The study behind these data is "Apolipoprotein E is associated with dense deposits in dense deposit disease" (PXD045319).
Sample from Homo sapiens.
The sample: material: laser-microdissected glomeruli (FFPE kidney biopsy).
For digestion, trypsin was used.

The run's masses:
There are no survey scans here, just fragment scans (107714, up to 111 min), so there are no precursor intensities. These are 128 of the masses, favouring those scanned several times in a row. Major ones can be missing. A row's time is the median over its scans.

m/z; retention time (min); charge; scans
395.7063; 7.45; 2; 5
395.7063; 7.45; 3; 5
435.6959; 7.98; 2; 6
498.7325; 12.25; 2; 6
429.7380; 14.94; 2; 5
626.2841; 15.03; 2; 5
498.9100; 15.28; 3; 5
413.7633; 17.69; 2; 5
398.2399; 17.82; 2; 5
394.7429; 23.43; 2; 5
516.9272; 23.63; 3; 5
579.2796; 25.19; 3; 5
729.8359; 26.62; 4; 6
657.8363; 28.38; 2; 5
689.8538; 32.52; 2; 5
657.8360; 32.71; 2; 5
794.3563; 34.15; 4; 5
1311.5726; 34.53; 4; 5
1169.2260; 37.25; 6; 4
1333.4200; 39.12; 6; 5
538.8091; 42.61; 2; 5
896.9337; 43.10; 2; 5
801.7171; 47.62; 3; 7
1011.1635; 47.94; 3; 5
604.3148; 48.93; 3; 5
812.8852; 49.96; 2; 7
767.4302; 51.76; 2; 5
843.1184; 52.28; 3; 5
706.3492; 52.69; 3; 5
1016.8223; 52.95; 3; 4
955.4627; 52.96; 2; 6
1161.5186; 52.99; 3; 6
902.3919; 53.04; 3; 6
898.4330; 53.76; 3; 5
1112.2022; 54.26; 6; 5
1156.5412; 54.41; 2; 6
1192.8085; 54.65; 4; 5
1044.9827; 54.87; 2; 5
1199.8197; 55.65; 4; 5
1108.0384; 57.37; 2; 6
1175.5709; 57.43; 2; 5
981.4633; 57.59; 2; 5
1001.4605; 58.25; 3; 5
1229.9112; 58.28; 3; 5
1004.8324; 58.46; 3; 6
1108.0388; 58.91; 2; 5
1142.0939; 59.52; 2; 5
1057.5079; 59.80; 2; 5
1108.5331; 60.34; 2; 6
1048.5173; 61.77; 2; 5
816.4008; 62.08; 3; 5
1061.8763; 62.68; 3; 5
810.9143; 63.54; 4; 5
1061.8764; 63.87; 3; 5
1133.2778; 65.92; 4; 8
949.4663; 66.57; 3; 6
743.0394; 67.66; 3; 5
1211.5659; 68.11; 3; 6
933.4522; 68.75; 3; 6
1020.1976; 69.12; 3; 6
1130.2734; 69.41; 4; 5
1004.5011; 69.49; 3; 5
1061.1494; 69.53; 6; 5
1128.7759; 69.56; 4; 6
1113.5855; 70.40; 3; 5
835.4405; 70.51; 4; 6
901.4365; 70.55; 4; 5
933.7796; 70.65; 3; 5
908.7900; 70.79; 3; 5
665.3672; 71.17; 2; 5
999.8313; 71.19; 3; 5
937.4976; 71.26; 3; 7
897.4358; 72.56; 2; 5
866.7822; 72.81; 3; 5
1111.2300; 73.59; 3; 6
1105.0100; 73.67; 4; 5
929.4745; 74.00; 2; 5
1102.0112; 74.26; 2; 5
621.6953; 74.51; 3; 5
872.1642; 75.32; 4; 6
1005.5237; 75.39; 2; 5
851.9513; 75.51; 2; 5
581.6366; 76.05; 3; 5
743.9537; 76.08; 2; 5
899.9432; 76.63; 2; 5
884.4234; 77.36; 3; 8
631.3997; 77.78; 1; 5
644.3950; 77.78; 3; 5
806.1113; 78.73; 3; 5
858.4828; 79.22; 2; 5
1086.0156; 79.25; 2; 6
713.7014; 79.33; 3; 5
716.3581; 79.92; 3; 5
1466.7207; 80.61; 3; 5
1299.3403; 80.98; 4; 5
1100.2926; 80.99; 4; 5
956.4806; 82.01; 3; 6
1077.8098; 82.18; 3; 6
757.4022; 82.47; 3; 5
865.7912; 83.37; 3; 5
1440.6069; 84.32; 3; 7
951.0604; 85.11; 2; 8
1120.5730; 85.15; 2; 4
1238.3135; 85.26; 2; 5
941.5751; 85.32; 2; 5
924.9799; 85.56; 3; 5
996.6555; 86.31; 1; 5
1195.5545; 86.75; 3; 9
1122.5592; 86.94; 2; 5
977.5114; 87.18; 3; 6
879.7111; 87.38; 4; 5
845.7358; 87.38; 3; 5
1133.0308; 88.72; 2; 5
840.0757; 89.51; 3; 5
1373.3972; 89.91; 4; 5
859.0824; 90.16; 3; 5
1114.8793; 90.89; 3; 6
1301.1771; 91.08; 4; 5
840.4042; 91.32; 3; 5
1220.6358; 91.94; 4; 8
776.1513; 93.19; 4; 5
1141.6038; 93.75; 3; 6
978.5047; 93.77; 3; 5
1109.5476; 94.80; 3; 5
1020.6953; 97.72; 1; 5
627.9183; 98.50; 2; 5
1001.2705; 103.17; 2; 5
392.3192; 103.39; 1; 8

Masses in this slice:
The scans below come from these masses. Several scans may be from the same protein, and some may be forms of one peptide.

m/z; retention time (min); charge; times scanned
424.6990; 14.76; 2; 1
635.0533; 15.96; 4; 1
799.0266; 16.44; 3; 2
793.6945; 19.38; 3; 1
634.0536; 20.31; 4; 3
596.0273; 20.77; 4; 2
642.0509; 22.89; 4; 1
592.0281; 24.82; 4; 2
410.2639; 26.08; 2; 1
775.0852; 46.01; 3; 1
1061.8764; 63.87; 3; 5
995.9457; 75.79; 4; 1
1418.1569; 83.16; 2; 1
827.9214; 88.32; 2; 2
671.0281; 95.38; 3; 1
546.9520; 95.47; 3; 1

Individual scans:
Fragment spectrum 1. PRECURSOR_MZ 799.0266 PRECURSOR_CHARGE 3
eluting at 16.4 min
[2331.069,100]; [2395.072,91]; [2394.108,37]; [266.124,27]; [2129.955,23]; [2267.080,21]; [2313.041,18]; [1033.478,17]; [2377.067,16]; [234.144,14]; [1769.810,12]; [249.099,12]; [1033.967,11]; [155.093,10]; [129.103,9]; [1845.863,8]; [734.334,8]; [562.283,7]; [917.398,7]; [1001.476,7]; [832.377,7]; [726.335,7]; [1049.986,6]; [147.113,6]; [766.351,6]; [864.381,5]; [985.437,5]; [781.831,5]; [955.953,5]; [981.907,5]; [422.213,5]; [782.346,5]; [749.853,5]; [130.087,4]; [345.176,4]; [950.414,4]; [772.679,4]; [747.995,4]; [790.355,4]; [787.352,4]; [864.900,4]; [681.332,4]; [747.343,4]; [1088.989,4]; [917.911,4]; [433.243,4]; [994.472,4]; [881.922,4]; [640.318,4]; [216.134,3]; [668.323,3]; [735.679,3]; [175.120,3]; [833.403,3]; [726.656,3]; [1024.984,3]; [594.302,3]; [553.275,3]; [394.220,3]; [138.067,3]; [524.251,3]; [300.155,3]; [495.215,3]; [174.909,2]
Assignment: no confident match

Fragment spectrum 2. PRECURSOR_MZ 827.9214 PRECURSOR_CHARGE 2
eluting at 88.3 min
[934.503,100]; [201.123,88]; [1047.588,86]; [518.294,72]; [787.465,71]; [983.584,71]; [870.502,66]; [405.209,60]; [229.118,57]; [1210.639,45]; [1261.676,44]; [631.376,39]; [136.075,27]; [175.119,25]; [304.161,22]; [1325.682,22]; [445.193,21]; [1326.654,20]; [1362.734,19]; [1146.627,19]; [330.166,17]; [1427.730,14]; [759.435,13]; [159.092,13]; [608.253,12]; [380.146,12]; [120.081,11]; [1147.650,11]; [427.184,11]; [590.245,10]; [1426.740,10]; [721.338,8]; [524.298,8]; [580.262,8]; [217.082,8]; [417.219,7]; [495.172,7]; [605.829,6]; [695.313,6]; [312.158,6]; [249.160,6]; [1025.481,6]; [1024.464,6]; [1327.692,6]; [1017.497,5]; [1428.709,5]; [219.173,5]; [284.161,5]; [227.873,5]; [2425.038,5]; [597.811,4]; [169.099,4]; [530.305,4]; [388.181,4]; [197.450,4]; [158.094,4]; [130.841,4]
Assignment: DLTDYLM[Oxidation]K[Formyl]ILTER 90%
Source protein: Actin, cytoplasmic 2 (ACTG1, P63261) (or a close relative)
Matched peaks: 136.08 [immonium Y]; 158.09 [y1-NH3]; 175.12 [y1]; 201.12 [a2]; 217.08 [int. TD]; 229.12 [b2]; 304.16 [y2]; 312.16 [b3-H2O]; 330.17 [b3]; 380.15 [int. TDY]; 388.18 [y3-NH3]; 405.21 [y3]; 417.22 [int. LM[Oxidation]K[Formyl]]; 427.18 [b4-H2O]; 445.19 [b4]; 518.29 [y4]; 524.30 [y8²⁺]; 530.31 [int. LM[Oxidation]K[Formyl]I]; 580.26 [a5]; 590.25 [b5-H2O]; 605.83 [y9²⁺]; 608.25 [b5]; 631.38 [y5]; 721.34 [b6]; 787.47 [y6]; 870.50 [y7-CH4SO]; 934.50 [y7]; 983.58 [y8-CH4SO]; 1024.46 [b8]; 1047.59 [y8]; 1210.64 [y9]; 1261.68 [y10-CH4SO]; 1325.68 [y10]; 1362.73 [y11-CH4SO]; 1426.74 [y11]

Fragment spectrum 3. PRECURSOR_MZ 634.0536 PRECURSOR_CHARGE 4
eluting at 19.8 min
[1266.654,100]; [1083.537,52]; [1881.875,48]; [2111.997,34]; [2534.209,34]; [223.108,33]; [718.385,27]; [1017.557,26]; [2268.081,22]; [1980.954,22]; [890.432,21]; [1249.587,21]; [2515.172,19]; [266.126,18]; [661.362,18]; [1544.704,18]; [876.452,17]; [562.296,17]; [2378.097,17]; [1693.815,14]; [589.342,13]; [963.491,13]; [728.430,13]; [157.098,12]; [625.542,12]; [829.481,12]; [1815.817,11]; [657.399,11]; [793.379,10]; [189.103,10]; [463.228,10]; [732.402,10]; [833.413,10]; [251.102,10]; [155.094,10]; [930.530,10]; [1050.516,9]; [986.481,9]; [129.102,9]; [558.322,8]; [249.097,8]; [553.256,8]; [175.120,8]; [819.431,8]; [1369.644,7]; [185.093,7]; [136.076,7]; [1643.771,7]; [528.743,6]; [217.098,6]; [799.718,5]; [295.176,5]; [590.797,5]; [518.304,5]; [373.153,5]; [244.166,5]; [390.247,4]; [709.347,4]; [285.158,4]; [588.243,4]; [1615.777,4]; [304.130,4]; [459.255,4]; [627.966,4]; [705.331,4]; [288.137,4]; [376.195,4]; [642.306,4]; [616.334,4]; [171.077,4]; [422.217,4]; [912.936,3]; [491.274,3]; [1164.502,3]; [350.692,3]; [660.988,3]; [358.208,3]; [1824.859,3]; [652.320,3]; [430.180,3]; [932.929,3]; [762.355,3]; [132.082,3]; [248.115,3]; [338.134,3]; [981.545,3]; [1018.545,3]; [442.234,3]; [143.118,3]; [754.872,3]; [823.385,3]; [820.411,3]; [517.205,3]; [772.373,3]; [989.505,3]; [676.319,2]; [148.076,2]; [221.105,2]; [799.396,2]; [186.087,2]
Assignment: not identified

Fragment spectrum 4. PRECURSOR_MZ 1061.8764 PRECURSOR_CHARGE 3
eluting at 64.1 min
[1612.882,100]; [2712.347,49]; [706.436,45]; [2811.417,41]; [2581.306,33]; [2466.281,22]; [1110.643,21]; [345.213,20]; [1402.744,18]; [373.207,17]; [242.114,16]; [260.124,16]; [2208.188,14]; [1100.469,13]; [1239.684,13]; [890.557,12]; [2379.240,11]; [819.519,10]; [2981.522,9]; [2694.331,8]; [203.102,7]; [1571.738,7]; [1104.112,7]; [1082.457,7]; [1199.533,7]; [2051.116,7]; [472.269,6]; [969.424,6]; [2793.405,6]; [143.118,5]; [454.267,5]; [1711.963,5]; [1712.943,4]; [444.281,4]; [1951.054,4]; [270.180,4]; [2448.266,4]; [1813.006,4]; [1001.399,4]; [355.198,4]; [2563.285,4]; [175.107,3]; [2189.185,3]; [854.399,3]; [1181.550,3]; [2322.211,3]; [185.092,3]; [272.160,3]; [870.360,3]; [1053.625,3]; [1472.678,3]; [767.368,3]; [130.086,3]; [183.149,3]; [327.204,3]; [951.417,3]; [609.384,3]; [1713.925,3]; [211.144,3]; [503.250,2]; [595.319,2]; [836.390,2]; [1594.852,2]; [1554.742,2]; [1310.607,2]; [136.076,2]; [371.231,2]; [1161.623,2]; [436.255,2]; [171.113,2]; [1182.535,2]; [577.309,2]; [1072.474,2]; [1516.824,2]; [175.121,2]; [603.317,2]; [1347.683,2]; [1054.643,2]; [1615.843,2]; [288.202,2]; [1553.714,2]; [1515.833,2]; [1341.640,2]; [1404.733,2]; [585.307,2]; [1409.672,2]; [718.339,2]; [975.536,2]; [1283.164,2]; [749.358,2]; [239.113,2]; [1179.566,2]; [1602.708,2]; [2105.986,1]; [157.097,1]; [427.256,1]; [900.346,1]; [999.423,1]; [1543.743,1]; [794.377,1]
Assignment: TTGIVMDSGDGVTHTVPIYEGYALPHAILR 99%
Source protein: Actin, cytoplasmic 2 (ACTG1, P63261) (or a close relative)
Matched peaks: 136.08 [immonium Y]; 143.12 [int. GI-CO]; 157.10 [int. GV]; 171.11 [int. GI]; 175.11 [a2]; 175.12 [y1]; 183.15 [int. PI-CO]; 185.09 [b2-H2O]; 203.10 [b2]; 211.14 [int. PI]; 239.11 [int. TH]; 242.11 [b3-H2O]; 260.12 [b3]; 270.18 [int. GIV]; 272.16 [int. TGI]; 288.20 [y2]; 345.21 [y6-NH3²⁺]; 355.20 [b4-H2O]; 371.23 [int. TGIV]; 373.21 [b4]; 444.28 [a5]; 454.27 [b5-H2O]; 472.27 [b5]; 503.25 [int. PIYE]; 585.31 [b6-H2O]; 603.32 [b6]; 609.38 [y5]; 706.44 [y6]; 718.34 [b7]; 819.52 [y7]; 890.56 [y8]; 975.54 [y17²⁺]; 1053.63 [y9]; 1104.11 [y20²⁺]; 1110.64 [y10]; 1161.62 [y21²⁺]; 1239.68 [y11]; 1347.68 [y25-H2O²⁺]; 1402.74 [y12]; 1472.68 [b15]; 1515.83 [y13]; 1516.82 [y13 M+1]; 1543.74 [a16]; 1553.71 [b16-H2O]; 1571.74 [b16]; 1594.85 [y14-H2O]; 1612.88 [y14]; 1711.96 [y15]; 1813.01 [y16]; 2051.12 [y18]; 2189.19 [y20-H2O]; 2322.21 [y21]; 2379.24 [y22]; 2448.27 [y23-H2O]; 2466.28 [y23]; 2563.29 [y24-H2O]; 2581.31 [y24]; 2694.33 [b26-H2O]; 2793.41 [y26-H2O]; 2811.42 [y26]; 2981.52 [y28]

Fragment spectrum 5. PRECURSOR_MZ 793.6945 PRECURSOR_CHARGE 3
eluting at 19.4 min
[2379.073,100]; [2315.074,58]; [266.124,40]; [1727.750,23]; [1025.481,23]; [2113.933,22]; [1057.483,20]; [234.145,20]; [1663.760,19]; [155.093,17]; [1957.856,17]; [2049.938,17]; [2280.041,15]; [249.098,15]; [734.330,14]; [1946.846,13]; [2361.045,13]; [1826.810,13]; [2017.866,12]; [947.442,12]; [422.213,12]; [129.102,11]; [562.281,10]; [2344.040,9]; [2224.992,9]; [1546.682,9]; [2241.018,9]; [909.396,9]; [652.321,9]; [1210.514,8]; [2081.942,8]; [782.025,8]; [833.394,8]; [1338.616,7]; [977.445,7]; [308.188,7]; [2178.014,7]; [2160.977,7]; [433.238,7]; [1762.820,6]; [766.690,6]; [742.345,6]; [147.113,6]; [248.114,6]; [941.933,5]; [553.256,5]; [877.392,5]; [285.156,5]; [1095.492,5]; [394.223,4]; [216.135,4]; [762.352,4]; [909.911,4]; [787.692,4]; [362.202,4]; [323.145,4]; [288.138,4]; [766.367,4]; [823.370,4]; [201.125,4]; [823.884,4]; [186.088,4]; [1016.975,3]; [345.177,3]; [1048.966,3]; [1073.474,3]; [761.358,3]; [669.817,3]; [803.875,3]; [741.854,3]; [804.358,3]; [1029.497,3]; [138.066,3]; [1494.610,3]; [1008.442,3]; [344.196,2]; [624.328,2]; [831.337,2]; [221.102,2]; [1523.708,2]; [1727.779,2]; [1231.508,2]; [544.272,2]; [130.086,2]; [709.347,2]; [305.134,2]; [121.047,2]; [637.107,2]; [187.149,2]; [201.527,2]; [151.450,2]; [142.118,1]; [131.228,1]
Assignment: HQGVMVGMGQKDS[Formyl]YVGDEAQSK 60%
Source protein: Actin, cytoplasmic 2 (ACTG1, P63261) (or a close relative), if the peptide is right
Matched peaks: 129.10 [y1-H2O]; 130.09 [y1-NH3]; 147.11 [y1]; 186.09 [int. QG]; 216.14 [y2-H2O]; 234.15 [y2]; 248.11 [b2-H2O]; 249.10 [b2-NH3]; 266.12 [b2]; 285.16 [int. QGV]; 288.14 [int. GVM]; 305.13 [b3-H2O]; 323.15 [b3]; 344.20 [y3-H2O]; 345.18 [y3-NH3]; 362.20 [y3]; 422.21 [b4]; 433.24 [y4]; 544.27 [y5-H2O]; 553.26 [b5]; 562.28 [y5]; 624.33 [a6]; 652.32 [b6]; 709.35 [b7]; 734.33 [y7]; 741.85 [y13²⁺]; 761.36 [y14-H2O²⁺]; 787.69 [parent-H2O³⁺]; 823.37 [b15²⁺]; 833.39 [y8]; 909.40 [b17²⁺]; 1008.44 [b10-NH3]; 1025.48 [b10]; 1048.97 [y20-NH3²⁺]; 1057.48 [y20²⁺]; 1073.47 [b20²⁺]; 1546.68 [b14]; 1727.75 [y16]; 1826.81 [y17]; 1946.85 [b18]; 1957.86 [y18]; 2017.87 [b19]; 2113.93 [y20]; 2224.99 [y21-NH3]; 2379.07 [parent]

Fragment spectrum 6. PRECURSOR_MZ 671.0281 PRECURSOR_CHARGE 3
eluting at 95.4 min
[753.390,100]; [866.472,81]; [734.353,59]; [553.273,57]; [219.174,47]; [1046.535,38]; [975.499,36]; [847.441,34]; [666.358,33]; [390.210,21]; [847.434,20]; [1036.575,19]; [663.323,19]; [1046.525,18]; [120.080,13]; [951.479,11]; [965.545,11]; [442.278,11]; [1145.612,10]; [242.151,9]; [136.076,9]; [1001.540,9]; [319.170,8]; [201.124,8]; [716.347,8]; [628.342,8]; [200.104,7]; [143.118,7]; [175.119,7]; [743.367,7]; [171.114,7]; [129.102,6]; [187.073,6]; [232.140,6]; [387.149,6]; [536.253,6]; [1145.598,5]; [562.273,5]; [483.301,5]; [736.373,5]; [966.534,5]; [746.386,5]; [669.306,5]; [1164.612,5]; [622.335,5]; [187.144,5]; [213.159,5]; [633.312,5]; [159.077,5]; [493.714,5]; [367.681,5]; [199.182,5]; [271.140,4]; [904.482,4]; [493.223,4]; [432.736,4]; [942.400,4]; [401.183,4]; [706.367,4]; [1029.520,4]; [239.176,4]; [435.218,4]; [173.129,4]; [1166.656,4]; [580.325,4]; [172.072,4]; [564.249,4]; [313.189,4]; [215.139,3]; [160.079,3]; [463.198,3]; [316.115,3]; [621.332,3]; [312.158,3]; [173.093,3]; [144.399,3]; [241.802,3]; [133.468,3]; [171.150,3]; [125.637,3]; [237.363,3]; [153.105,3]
Assignment: TPAMYVAIQAVLSLYASGR 99%
Source protein: Actin, cytoplasmic 2 (ACTG1, P63261) (or a close relative)
Matched peaks: 136.08 [immonium Y]; 159.08 [int. AS]; 171.11 [a2]; 173.13 [int. LS-CO]; 175.12 [y1]; 200.10 [int. QA]; 201.12 [int. LS]; 213.16 [int. VL]; 232.14 [y2]; 242.15 [a3]; 313.19 [int. AIQ]; 319.17 [y3]; 390.21 [y4]; 401.18 [b4]; 463.20 [int. PAMY]; 536.25 [y5-NH3]; 553.27 [y5]; 562.27 [int. PAMYV]; 564.25 [b5]; 633.31 [int. PAMYVA]; 663.32 [b6]; 666.36 [y6]; 716.35 [b7-H2O]; 734.35 [b7]; 736.37 [y7-NH3]; 753.39 [y7]; 847.44 [b8]; 866.47 [y8]; 965.55 [y9]; 975.50 [b9]; 1029.52 [b10-NH3]; 1036.58 [y10]; 1046.54 [b10]; 1145.60 [b11]

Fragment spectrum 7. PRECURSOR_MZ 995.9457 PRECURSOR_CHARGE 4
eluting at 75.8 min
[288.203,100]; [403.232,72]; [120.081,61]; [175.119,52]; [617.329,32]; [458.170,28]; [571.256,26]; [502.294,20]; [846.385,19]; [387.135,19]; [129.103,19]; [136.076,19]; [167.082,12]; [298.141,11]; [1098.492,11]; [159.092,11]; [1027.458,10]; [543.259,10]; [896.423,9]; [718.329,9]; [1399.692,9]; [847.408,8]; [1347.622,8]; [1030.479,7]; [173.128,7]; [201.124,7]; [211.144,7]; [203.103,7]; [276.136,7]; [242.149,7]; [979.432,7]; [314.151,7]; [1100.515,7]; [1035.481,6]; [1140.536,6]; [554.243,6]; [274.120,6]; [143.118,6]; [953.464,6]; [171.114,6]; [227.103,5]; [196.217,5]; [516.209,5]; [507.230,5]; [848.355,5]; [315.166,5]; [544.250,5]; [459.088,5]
Assignment: C[Carbamidomethyl]PEALFQPSFLGMESC[Carbamidomethyl]GIHETTFNSIMKC[Trioxidation]DVDIR 40%
Source protein: Actin, cytoplasmic 2 (ACTG1, P63261) (or a close relative), if the peptide is right
Matched peaks: 120.08 [immonium F]; 143.12 [int. LG-CO]; 171.11 [int. LG]; 173.13 [int. SI-CO]; 175.12 [y1]; 201.12 [int. SI]; 203.10 [int. TT]; 227.10 [int. PE]; 276.14 [int. FQ]; 288.20 [y2]; 298.14 [int. PEA]; 315.17 [int. NSI]; 387.14 [b3]; 403.23 [y3]; 458.17 [b4]; 502.29 [y4]; 543.26 [a5]; 571.26 [b5]; 617.33 [y5]; 718.33 [b6]; 846.39 [b7]; 896.42 [y7]; 1027.46 [y8]; 1030.48 [b9]; 1035.48 [y17²⁺]; 1140.54 [y9]; 1347.62 [b12]

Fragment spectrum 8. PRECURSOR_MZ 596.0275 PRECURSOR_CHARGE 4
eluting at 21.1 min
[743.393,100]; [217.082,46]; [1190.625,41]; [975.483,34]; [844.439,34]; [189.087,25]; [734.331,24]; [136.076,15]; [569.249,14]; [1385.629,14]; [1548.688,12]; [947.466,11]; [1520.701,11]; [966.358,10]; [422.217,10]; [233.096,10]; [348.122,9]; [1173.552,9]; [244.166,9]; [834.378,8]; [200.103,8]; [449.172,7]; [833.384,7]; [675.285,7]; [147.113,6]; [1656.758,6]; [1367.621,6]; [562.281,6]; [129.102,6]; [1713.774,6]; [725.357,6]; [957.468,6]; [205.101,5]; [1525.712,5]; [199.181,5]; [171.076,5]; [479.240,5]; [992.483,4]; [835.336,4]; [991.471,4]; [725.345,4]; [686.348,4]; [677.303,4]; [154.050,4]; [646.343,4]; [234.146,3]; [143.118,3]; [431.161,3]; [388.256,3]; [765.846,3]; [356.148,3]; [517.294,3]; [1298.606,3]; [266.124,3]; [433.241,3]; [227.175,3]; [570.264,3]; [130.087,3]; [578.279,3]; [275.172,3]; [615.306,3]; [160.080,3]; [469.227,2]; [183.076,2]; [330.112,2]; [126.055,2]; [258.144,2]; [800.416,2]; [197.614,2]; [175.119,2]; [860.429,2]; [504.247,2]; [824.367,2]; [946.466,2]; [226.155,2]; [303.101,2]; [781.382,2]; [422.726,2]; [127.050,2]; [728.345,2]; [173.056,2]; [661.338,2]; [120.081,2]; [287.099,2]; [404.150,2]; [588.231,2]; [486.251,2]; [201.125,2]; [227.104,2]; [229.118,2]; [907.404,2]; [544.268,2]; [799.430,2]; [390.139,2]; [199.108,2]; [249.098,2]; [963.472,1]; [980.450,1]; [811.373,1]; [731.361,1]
Assignment: HQGVM[Oxidation]VGMGQK[Methyl]DSYVGDEAQSK 70%; alternatively HQGVM[Oxidation]VGMGQKD[Methyl]SYVGDEAQSK 15%
Source protein: Actin, cytoplasmic 2 (ACTG1, P63261) (or a close relative)
Matched peaks (best match): 129.10 [y1-H2O]; 130.09 [y1-NH3]; 136.08 [immonium Y]; 147.11 [y1]; 234.15 [y2]; 249.10 [b2-NH3]; 266.12 [b2]; 422.22 [b4]; 433.24 [y4]; 544.27 [y5-H2O]; 562.28 [y5]; 569.25 [b5]; 661.34 [b7-CH4SO]; 677.30 [y6]; 725.35 [b7]; 734.33 [y7]; 765.85 [b14-H2O²⁺]; 833.38 [y8]; 980.45 [y18²⁺]; 1298.61 [b12]; 1367.62 [b13-H2O]; 1385.63 [b13]; 1520.70 [a14]; 1525.71 [y14]; 1548.69 [b14]; 1656.76 [y15]; 1713.77 [y16]

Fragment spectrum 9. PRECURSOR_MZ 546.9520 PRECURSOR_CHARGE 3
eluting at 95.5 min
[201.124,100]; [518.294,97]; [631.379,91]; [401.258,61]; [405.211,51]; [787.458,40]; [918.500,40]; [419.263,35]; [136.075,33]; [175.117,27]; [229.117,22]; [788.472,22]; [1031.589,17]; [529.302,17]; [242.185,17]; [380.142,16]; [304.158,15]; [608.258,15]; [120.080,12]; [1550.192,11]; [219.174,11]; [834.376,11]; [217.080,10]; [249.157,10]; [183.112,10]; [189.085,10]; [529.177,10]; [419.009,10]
Against scan 2, the neutral mass is about 15.99 Da lighter. Shared peaks include that scan's b2, b5, y1, y2, y3, y4, y5 and y6. Shifted by that mass: that scan's y7 to 918.50, y8 to 1031.59.
Assignment: DLTDYLMK[Formyl]ILTER 90%
Source protein: Actin, cytoplasmic 2 (ACTG1, P63261) (or a close relative)
Matched peaks: 136.08 [immonium Y]; 175.12 [y1]; 189.09 [int. TD-CO]; 201.12 [a2]; 217.08 [int. TD]; 229.12 [b2]; 304.16 [y2]; 380.14 [int. TDY]; 405.21 [y3]; 518.29 [y4]; 608.26 [b5]; 631.38 [y5]; 787.46 [y6]; 834.38 [b7-H2O]; 918.50 [y7]; 1031.59 [y8]

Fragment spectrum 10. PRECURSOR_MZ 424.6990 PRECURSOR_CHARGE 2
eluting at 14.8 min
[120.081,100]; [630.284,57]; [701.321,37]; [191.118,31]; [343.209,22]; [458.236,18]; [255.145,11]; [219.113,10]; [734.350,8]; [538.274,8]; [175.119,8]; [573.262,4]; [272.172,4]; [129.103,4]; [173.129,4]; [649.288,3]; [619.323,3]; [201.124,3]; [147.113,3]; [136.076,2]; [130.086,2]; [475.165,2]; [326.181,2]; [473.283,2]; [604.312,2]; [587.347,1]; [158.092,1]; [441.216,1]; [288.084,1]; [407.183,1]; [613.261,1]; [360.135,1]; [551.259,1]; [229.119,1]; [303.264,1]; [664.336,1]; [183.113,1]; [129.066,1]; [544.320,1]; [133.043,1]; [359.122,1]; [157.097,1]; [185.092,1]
Assignment: FAGDDAPR 99%
Source protein: Actin, cytoplasmic 2 (ACTG1, P63261) (or a close relative)
Matched peaks: 120.08 [immonium F]; 129.07 [int. AG]; 158.09 [y1-NH3]; 175.12 [y1]; 191.12 [a2]; 219.11 [b2]; 255.15 [y2-NH3]; 272.17 [y2]; 288.08 [int. GDD]; 326.18 [y3-NH3]; 343.21 [y3]; 359.12 [int. AGDD]; 458.24 [y4]; 573.26 [y5]; 613.26 [y6-NH3]; 630.28 [y6]; 701.32 [y7]

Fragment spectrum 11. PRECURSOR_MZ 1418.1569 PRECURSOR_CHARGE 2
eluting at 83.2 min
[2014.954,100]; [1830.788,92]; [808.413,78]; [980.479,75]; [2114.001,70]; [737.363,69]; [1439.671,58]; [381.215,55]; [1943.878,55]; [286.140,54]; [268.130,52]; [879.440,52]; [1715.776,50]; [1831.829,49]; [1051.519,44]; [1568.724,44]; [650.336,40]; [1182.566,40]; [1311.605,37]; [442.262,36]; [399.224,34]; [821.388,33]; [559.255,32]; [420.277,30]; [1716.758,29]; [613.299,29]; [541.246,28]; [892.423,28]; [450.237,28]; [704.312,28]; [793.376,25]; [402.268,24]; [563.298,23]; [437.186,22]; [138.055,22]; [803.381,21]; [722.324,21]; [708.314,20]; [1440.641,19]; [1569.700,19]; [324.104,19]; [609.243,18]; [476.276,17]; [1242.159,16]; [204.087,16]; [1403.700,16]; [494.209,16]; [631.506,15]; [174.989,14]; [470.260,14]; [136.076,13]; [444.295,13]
Assignment: EK[Formyl]LC[Carbamidomethyl]YVALDFEQEMATAASSSSLEK 90%
Source protein: Actin, cytoplasmic 2 (ACTG1, P63261) (or a close relative)
Matched peaks: 136.08 [immonium Y]; 268.13 [b2-H2O]; 286.14 [b2]; 324.10 [int. C[Carbamidomethyl]Y]; 381.22 [b3-H2O]; 399.22 [b3]; 437.19 [int. LC[Carbamidomethyl]Y]; 476.28 [y4]; 494.21 [int. C[Carbamidomethyl]YVA]; 541.25 [b4-H2O]; 559.26 [b4]; 563.30 [y5]; 650.34 [y6]; 704.31 [b5-H2O]; 722.32 [b5]; 737.36 [y7]; 803.38 [b6-H2O]; 808.41 [y8]; 821.39 [b6]; 879.44 [y9]; 892.42 [b7]; 980.48 [y10]; 1051.52 [y11]; 1182.57 [y12]; 1311.61 [y13]; 1439.67 [y14]; 1568.72 [y15]; 1715.78 [y16]; 1830.79 [y17]; 1943.88 [y18]; 2014.95 [y19]; 2114.00 [y20]

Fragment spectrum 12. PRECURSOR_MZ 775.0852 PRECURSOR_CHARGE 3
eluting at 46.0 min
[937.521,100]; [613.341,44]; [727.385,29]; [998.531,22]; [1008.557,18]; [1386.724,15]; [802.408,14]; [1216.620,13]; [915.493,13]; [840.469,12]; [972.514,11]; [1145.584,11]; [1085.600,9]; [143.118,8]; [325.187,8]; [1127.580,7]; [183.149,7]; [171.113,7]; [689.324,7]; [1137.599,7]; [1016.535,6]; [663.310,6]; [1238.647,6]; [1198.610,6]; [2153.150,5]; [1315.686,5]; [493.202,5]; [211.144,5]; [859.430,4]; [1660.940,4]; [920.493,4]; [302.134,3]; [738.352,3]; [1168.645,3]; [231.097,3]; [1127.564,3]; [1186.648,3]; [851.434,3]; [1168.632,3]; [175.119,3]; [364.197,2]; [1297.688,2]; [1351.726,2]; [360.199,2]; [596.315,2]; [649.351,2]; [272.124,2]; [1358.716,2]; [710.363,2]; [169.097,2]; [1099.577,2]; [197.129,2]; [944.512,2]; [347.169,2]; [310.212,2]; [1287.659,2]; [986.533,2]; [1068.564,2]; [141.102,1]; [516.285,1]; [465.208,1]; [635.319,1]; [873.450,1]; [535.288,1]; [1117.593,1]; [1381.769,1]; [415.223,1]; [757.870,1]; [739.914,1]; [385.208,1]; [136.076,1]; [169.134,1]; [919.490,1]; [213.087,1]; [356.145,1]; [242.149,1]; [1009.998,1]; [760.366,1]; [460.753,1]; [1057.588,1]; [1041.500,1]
Assignment: VAPEEHPVLLTEAPLNPK[Formyl]ANR 90%
Source protein: Actin, cytoplasmic 2 (ACTG1, P63261) (or a close relative)
Matched peaks: 141.10 [int. AP-CO]; 143.12 [a2]; 169.10 [int. AP]; 169.13 [int. PV-CO]; 171.11 [b2]; 175.12 [y1]; 183.15 [int. PL-CO]; 197.13 [int. PV]; 211.14 [int. PL]; 213.09 [int. TE-H2O]; 231.10 [int. TE]; 302.13 [int. TEA]; 310.21 [int. PVL]; 325.19 [int. PLN]; 356.15 [int. PEE]; 360.20 [y3]; 364.20 [y6²⁺]; 460.75 [y8-NH3²⁺]; 493.20 [int. PEEH]; 516.29 [y4]; 596.32 [y5-NH3]; 613.34 [y5]; 663.31 [b6]; 689.32 [int. PEEHPV]; 710.36 [y6-NH3]; 727.39 [y6]; 760.37 [b7]; 840.47 [y7]; 859.43 [b8]; 920.49 [y8-NH3]; 937.52 [y8]; 972.51 [b9]; 1008.56 [y9]; 1068.56 [y19-NH3²⁺]; 1085.60 [b10]; 1137.60 [y10]; 1168.63 [b11-H2O]; 1186.65 [b11]; 1238.65 [y11]; 1297.69 [b12-H2O]; 1315.69 [b12]; 1351.73 [y12]; 1386.72 [b13]; 1660.94 [y15]; 2153.15 [y19]

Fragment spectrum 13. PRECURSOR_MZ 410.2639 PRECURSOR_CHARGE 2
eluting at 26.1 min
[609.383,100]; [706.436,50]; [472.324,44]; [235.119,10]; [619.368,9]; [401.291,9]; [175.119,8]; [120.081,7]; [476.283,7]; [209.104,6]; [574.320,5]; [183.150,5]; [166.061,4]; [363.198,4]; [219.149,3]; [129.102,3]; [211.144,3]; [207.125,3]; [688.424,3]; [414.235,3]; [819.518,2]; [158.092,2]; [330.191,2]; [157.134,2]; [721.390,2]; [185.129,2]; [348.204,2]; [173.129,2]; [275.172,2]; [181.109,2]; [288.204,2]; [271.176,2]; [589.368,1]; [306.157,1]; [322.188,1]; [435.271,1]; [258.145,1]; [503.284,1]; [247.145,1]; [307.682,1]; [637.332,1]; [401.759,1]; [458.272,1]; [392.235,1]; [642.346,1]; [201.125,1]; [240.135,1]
Compared with scan 4, this peptide measures about 2364.09 Da lighter. Recurring here: scan 4's y1, y2, y5 and y6.
Assignment: LPHAILR 99%
Source protein: Actin, cytoplasmic 2 (ACTG1, P63261) (or a close relative)
Matched peaks: 157.13 [int. AI-CO]; 158.09 [y1-NH3]; 175.12 [y1]; 181.11 [int. HA-CO]; 183.15 [a2]; 185.13 [int. AI]; 207.13 [int. PH-CO]; 209.10 [int. HA]; 211.14 [b2]; 235.12 [int. PH]; 271.18 [y2-NH3]; 288.20 [y2]; 306.16 [int. PHA]; 322.19 [int. HAI]; 330.19 [b3-H2O]; 348.20 [b3]; 401.29 [y3]; 435.27 [int. HAIL]; 472.32 [y4]; 609.38 [y5]; 706.44 [y6]; 819.52 [parent]

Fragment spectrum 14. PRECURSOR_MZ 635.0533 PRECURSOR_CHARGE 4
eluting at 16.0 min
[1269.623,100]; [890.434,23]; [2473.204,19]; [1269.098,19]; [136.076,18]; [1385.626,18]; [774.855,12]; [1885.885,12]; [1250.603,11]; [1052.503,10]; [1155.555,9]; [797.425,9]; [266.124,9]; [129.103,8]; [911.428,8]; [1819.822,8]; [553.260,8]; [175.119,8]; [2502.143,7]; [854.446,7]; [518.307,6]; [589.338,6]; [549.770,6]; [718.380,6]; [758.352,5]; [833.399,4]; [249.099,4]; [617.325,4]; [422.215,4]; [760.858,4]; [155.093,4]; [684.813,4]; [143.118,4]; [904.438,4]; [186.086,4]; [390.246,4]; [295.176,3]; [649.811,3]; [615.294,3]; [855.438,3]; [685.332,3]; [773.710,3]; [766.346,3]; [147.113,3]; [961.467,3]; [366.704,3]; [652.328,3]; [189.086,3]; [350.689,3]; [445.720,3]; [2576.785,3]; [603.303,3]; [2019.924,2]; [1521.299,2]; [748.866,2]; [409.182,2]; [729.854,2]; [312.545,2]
Assignment: no peptide assigned

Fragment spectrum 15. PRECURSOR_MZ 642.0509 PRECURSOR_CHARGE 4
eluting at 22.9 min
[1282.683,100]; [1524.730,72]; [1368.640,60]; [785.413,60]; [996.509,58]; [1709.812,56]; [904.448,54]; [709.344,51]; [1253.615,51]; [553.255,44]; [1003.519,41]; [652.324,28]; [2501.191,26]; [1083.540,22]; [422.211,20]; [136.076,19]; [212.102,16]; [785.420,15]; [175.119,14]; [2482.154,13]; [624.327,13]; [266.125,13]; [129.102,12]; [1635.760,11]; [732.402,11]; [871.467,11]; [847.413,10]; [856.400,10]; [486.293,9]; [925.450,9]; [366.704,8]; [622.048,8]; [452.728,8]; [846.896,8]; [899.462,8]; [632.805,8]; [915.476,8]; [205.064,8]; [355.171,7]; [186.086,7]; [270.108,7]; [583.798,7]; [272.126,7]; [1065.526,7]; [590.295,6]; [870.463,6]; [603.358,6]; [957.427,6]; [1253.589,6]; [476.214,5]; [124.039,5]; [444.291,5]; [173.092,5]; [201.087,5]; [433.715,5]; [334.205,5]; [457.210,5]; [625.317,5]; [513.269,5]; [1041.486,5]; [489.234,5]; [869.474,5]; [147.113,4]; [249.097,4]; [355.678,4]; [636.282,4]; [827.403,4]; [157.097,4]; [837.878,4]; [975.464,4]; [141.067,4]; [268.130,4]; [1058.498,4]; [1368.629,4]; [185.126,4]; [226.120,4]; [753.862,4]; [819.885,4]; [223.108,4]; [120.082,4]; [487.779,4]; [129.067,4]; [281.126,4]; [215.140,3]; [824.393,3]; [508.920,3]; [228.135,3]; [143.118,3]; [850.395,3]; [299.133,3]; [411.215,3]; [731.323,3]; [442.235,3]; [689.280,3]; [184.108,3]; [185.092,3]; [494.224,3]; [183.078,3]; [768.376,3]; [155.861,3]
Assignment: unidentified

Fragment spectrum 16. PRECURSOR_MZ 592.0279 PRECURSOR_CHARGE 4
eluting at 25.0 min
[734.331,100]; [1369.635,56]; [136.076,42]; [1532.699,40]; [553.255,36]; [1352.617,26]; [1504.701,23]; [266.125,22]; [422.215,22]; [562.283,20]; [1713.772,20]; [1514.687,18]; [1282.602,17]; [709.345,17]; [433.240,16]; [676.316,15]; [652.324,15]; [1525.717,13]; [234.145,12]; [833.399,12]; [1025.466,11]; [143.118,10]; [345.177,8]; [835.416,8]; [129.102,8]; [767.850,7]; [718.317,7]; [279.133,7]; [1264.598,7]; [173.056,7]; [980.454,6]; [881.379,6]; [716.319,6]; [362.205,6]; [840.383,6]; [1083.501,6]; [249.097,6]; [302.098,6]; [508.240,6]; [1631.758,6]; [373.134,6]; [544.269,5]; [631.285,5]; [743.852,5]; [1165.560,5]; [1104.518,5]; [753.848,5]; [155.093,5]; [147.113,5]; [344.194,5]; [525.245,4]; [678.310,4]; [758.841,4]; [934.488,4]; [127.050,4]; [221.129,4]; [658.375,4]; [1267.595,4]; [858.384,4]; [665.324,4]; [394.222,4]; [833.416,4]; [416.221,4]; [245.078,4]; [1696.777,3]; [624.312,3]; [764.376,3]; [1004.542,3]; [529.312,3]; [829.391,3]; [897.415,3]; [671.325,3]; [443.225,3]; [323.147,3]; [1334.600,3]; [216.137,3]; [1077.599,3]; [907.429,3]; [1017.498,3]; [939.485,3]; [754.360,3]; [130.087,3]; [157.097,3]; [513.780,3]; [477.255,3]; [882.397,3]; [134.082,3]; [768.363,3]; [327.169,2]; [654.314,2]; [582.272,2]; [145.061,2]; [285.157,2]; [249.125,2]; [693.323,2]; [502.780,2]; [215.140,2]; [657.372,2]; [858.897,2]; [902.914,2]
Assignment: HQGVMVGMGQK[Methyl]DSYVGDEAQSK 75%; alternatively HQGVMVGMGQKD[Methyl]SYVGDEAQSK 15%
Source protein: Actin, cytoplasmic 2 (ACTG1, P63261) (or a close relative)
Matched peaks (best match): 129.10 [y1-H2O]; 130.09 [y1-NH3]; 136.08 [immonium Y]; 145.06 [int. GD-CO]; 147.11 [y1]; 157.10 [int. GV]; 173.06 [int. GD]; 216.14 [y2-H2O]; 234.15 [y2]; 245.08 [int. DE]; 249.10 [b2-NH3]; 266.13 [b2]; 285.16 [int. QGV]; 302.10 [int. GDE]; 323.15 [b3]; 344.19 [y3-H2O]; 345.18 [y3-NH3]; 362.21 [y3]; 373.13 [int. GDEA]; 394.22 [a4]; 422.22 [b4]; 433.24 [y4]; 443.23 [int. GQK[Methyl]D]; 508.24 [int. K[Methyl]DSY]; 544.27 [y5-H2O]; 553.26 [b5]; 562.28 [y5]; 652.32 [b6]; 676.32 [b13-H2O²⁺]; 709.35 [b7]; 716.32 [y7-H2O]; 734.33 [y7]; 754.36 [y14-H2O²⁺]; 833.40 [y8]; 840.38 [b8]; 897.42 [b9]; 1025.47 [b10]; 1083.50 [y10]; 1264.60 [b12-H2O]; 1282.60 [b12]; 1352.62 [b13-NH3]; 1369.64 [b13]; 1504.70 [a14]; 1514.69 [b14-H2O]; 1525.72 [y14]; 1532.70 [b14]; 1631.76 [b15]; 1713.77 [y16]

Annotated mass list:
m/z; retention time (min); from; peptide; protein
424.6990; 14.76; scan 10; FAGDDAPR; ACTG1 (or a close relative)
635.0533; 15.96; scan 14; unknown; -
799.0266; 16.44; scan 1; unknown; -
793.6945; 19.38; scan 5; HQGVMVGMGQKDS[Formyl]YVGDEAQSK (uncertain); ACTG1 (or a close relative), if the peptide is right
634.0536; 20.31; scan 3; unknown; -
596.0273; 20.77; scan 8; HQGVM[Oxidation]VGMGQK[Methyl]DSYVGDEAQSK (site uncertain); ACTG1 (or a close relative)
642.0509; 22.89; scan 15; unknown; -
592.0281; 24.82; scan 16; HQGVMVGMGQK[Methyl]DSYVGDEAQSK (site uncertain); ACTG1 (or a close relative)
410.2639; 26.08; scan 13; LPHAILR; ACTG1 (or a close relative)
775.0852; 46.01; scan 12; VAPEEHPVLLTEAPLNPK[Formyl]ANR; ACTG1 (or a close relative)
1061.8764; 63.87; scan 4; TTGIVMDSGDGVTHTVPIYEGYALPHAILR; ACTG1 (or a close relative)
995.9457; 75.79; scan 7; C[Carbamidomethyl]PEALFQPSFLGMESC[Carbamidomethyl]GIHETTFNSIMKC[Trioxidation]DVDIR (only a guess); ACTG1 (or a close relative), if the peptide is right
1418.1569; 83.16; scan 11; EK[Formyl]LC[Carbamidomethyl]YVALDFEQEMATAASSSSLEK; ACTG1 (or a close relative)
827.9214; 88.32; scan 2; DLTDYLM[Oxidation]K[Formyl]ILTER; ACTG1 (or a close relative)
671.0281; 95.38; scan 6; TPAMYVAIQAVLSLYASGR; ACTG1 (or a close relative)
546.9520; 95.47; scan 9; DLTDYLMK[Formyl]ILTER; ACTG1 (or a close relative)

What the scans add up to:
- Scans 2, 4, 6, 8, 9, 10, 11, 12, 13 and 16: 8 peptides of Actin, cytoplasmic 2 (ACTG1, P63261). These scans cover residues 21-28, 40-61, 96-116, 129-177, 184-196 and 214-238 of its 375 residues. Each could also come from a close relative. Scans 5 and 7 may belong here too.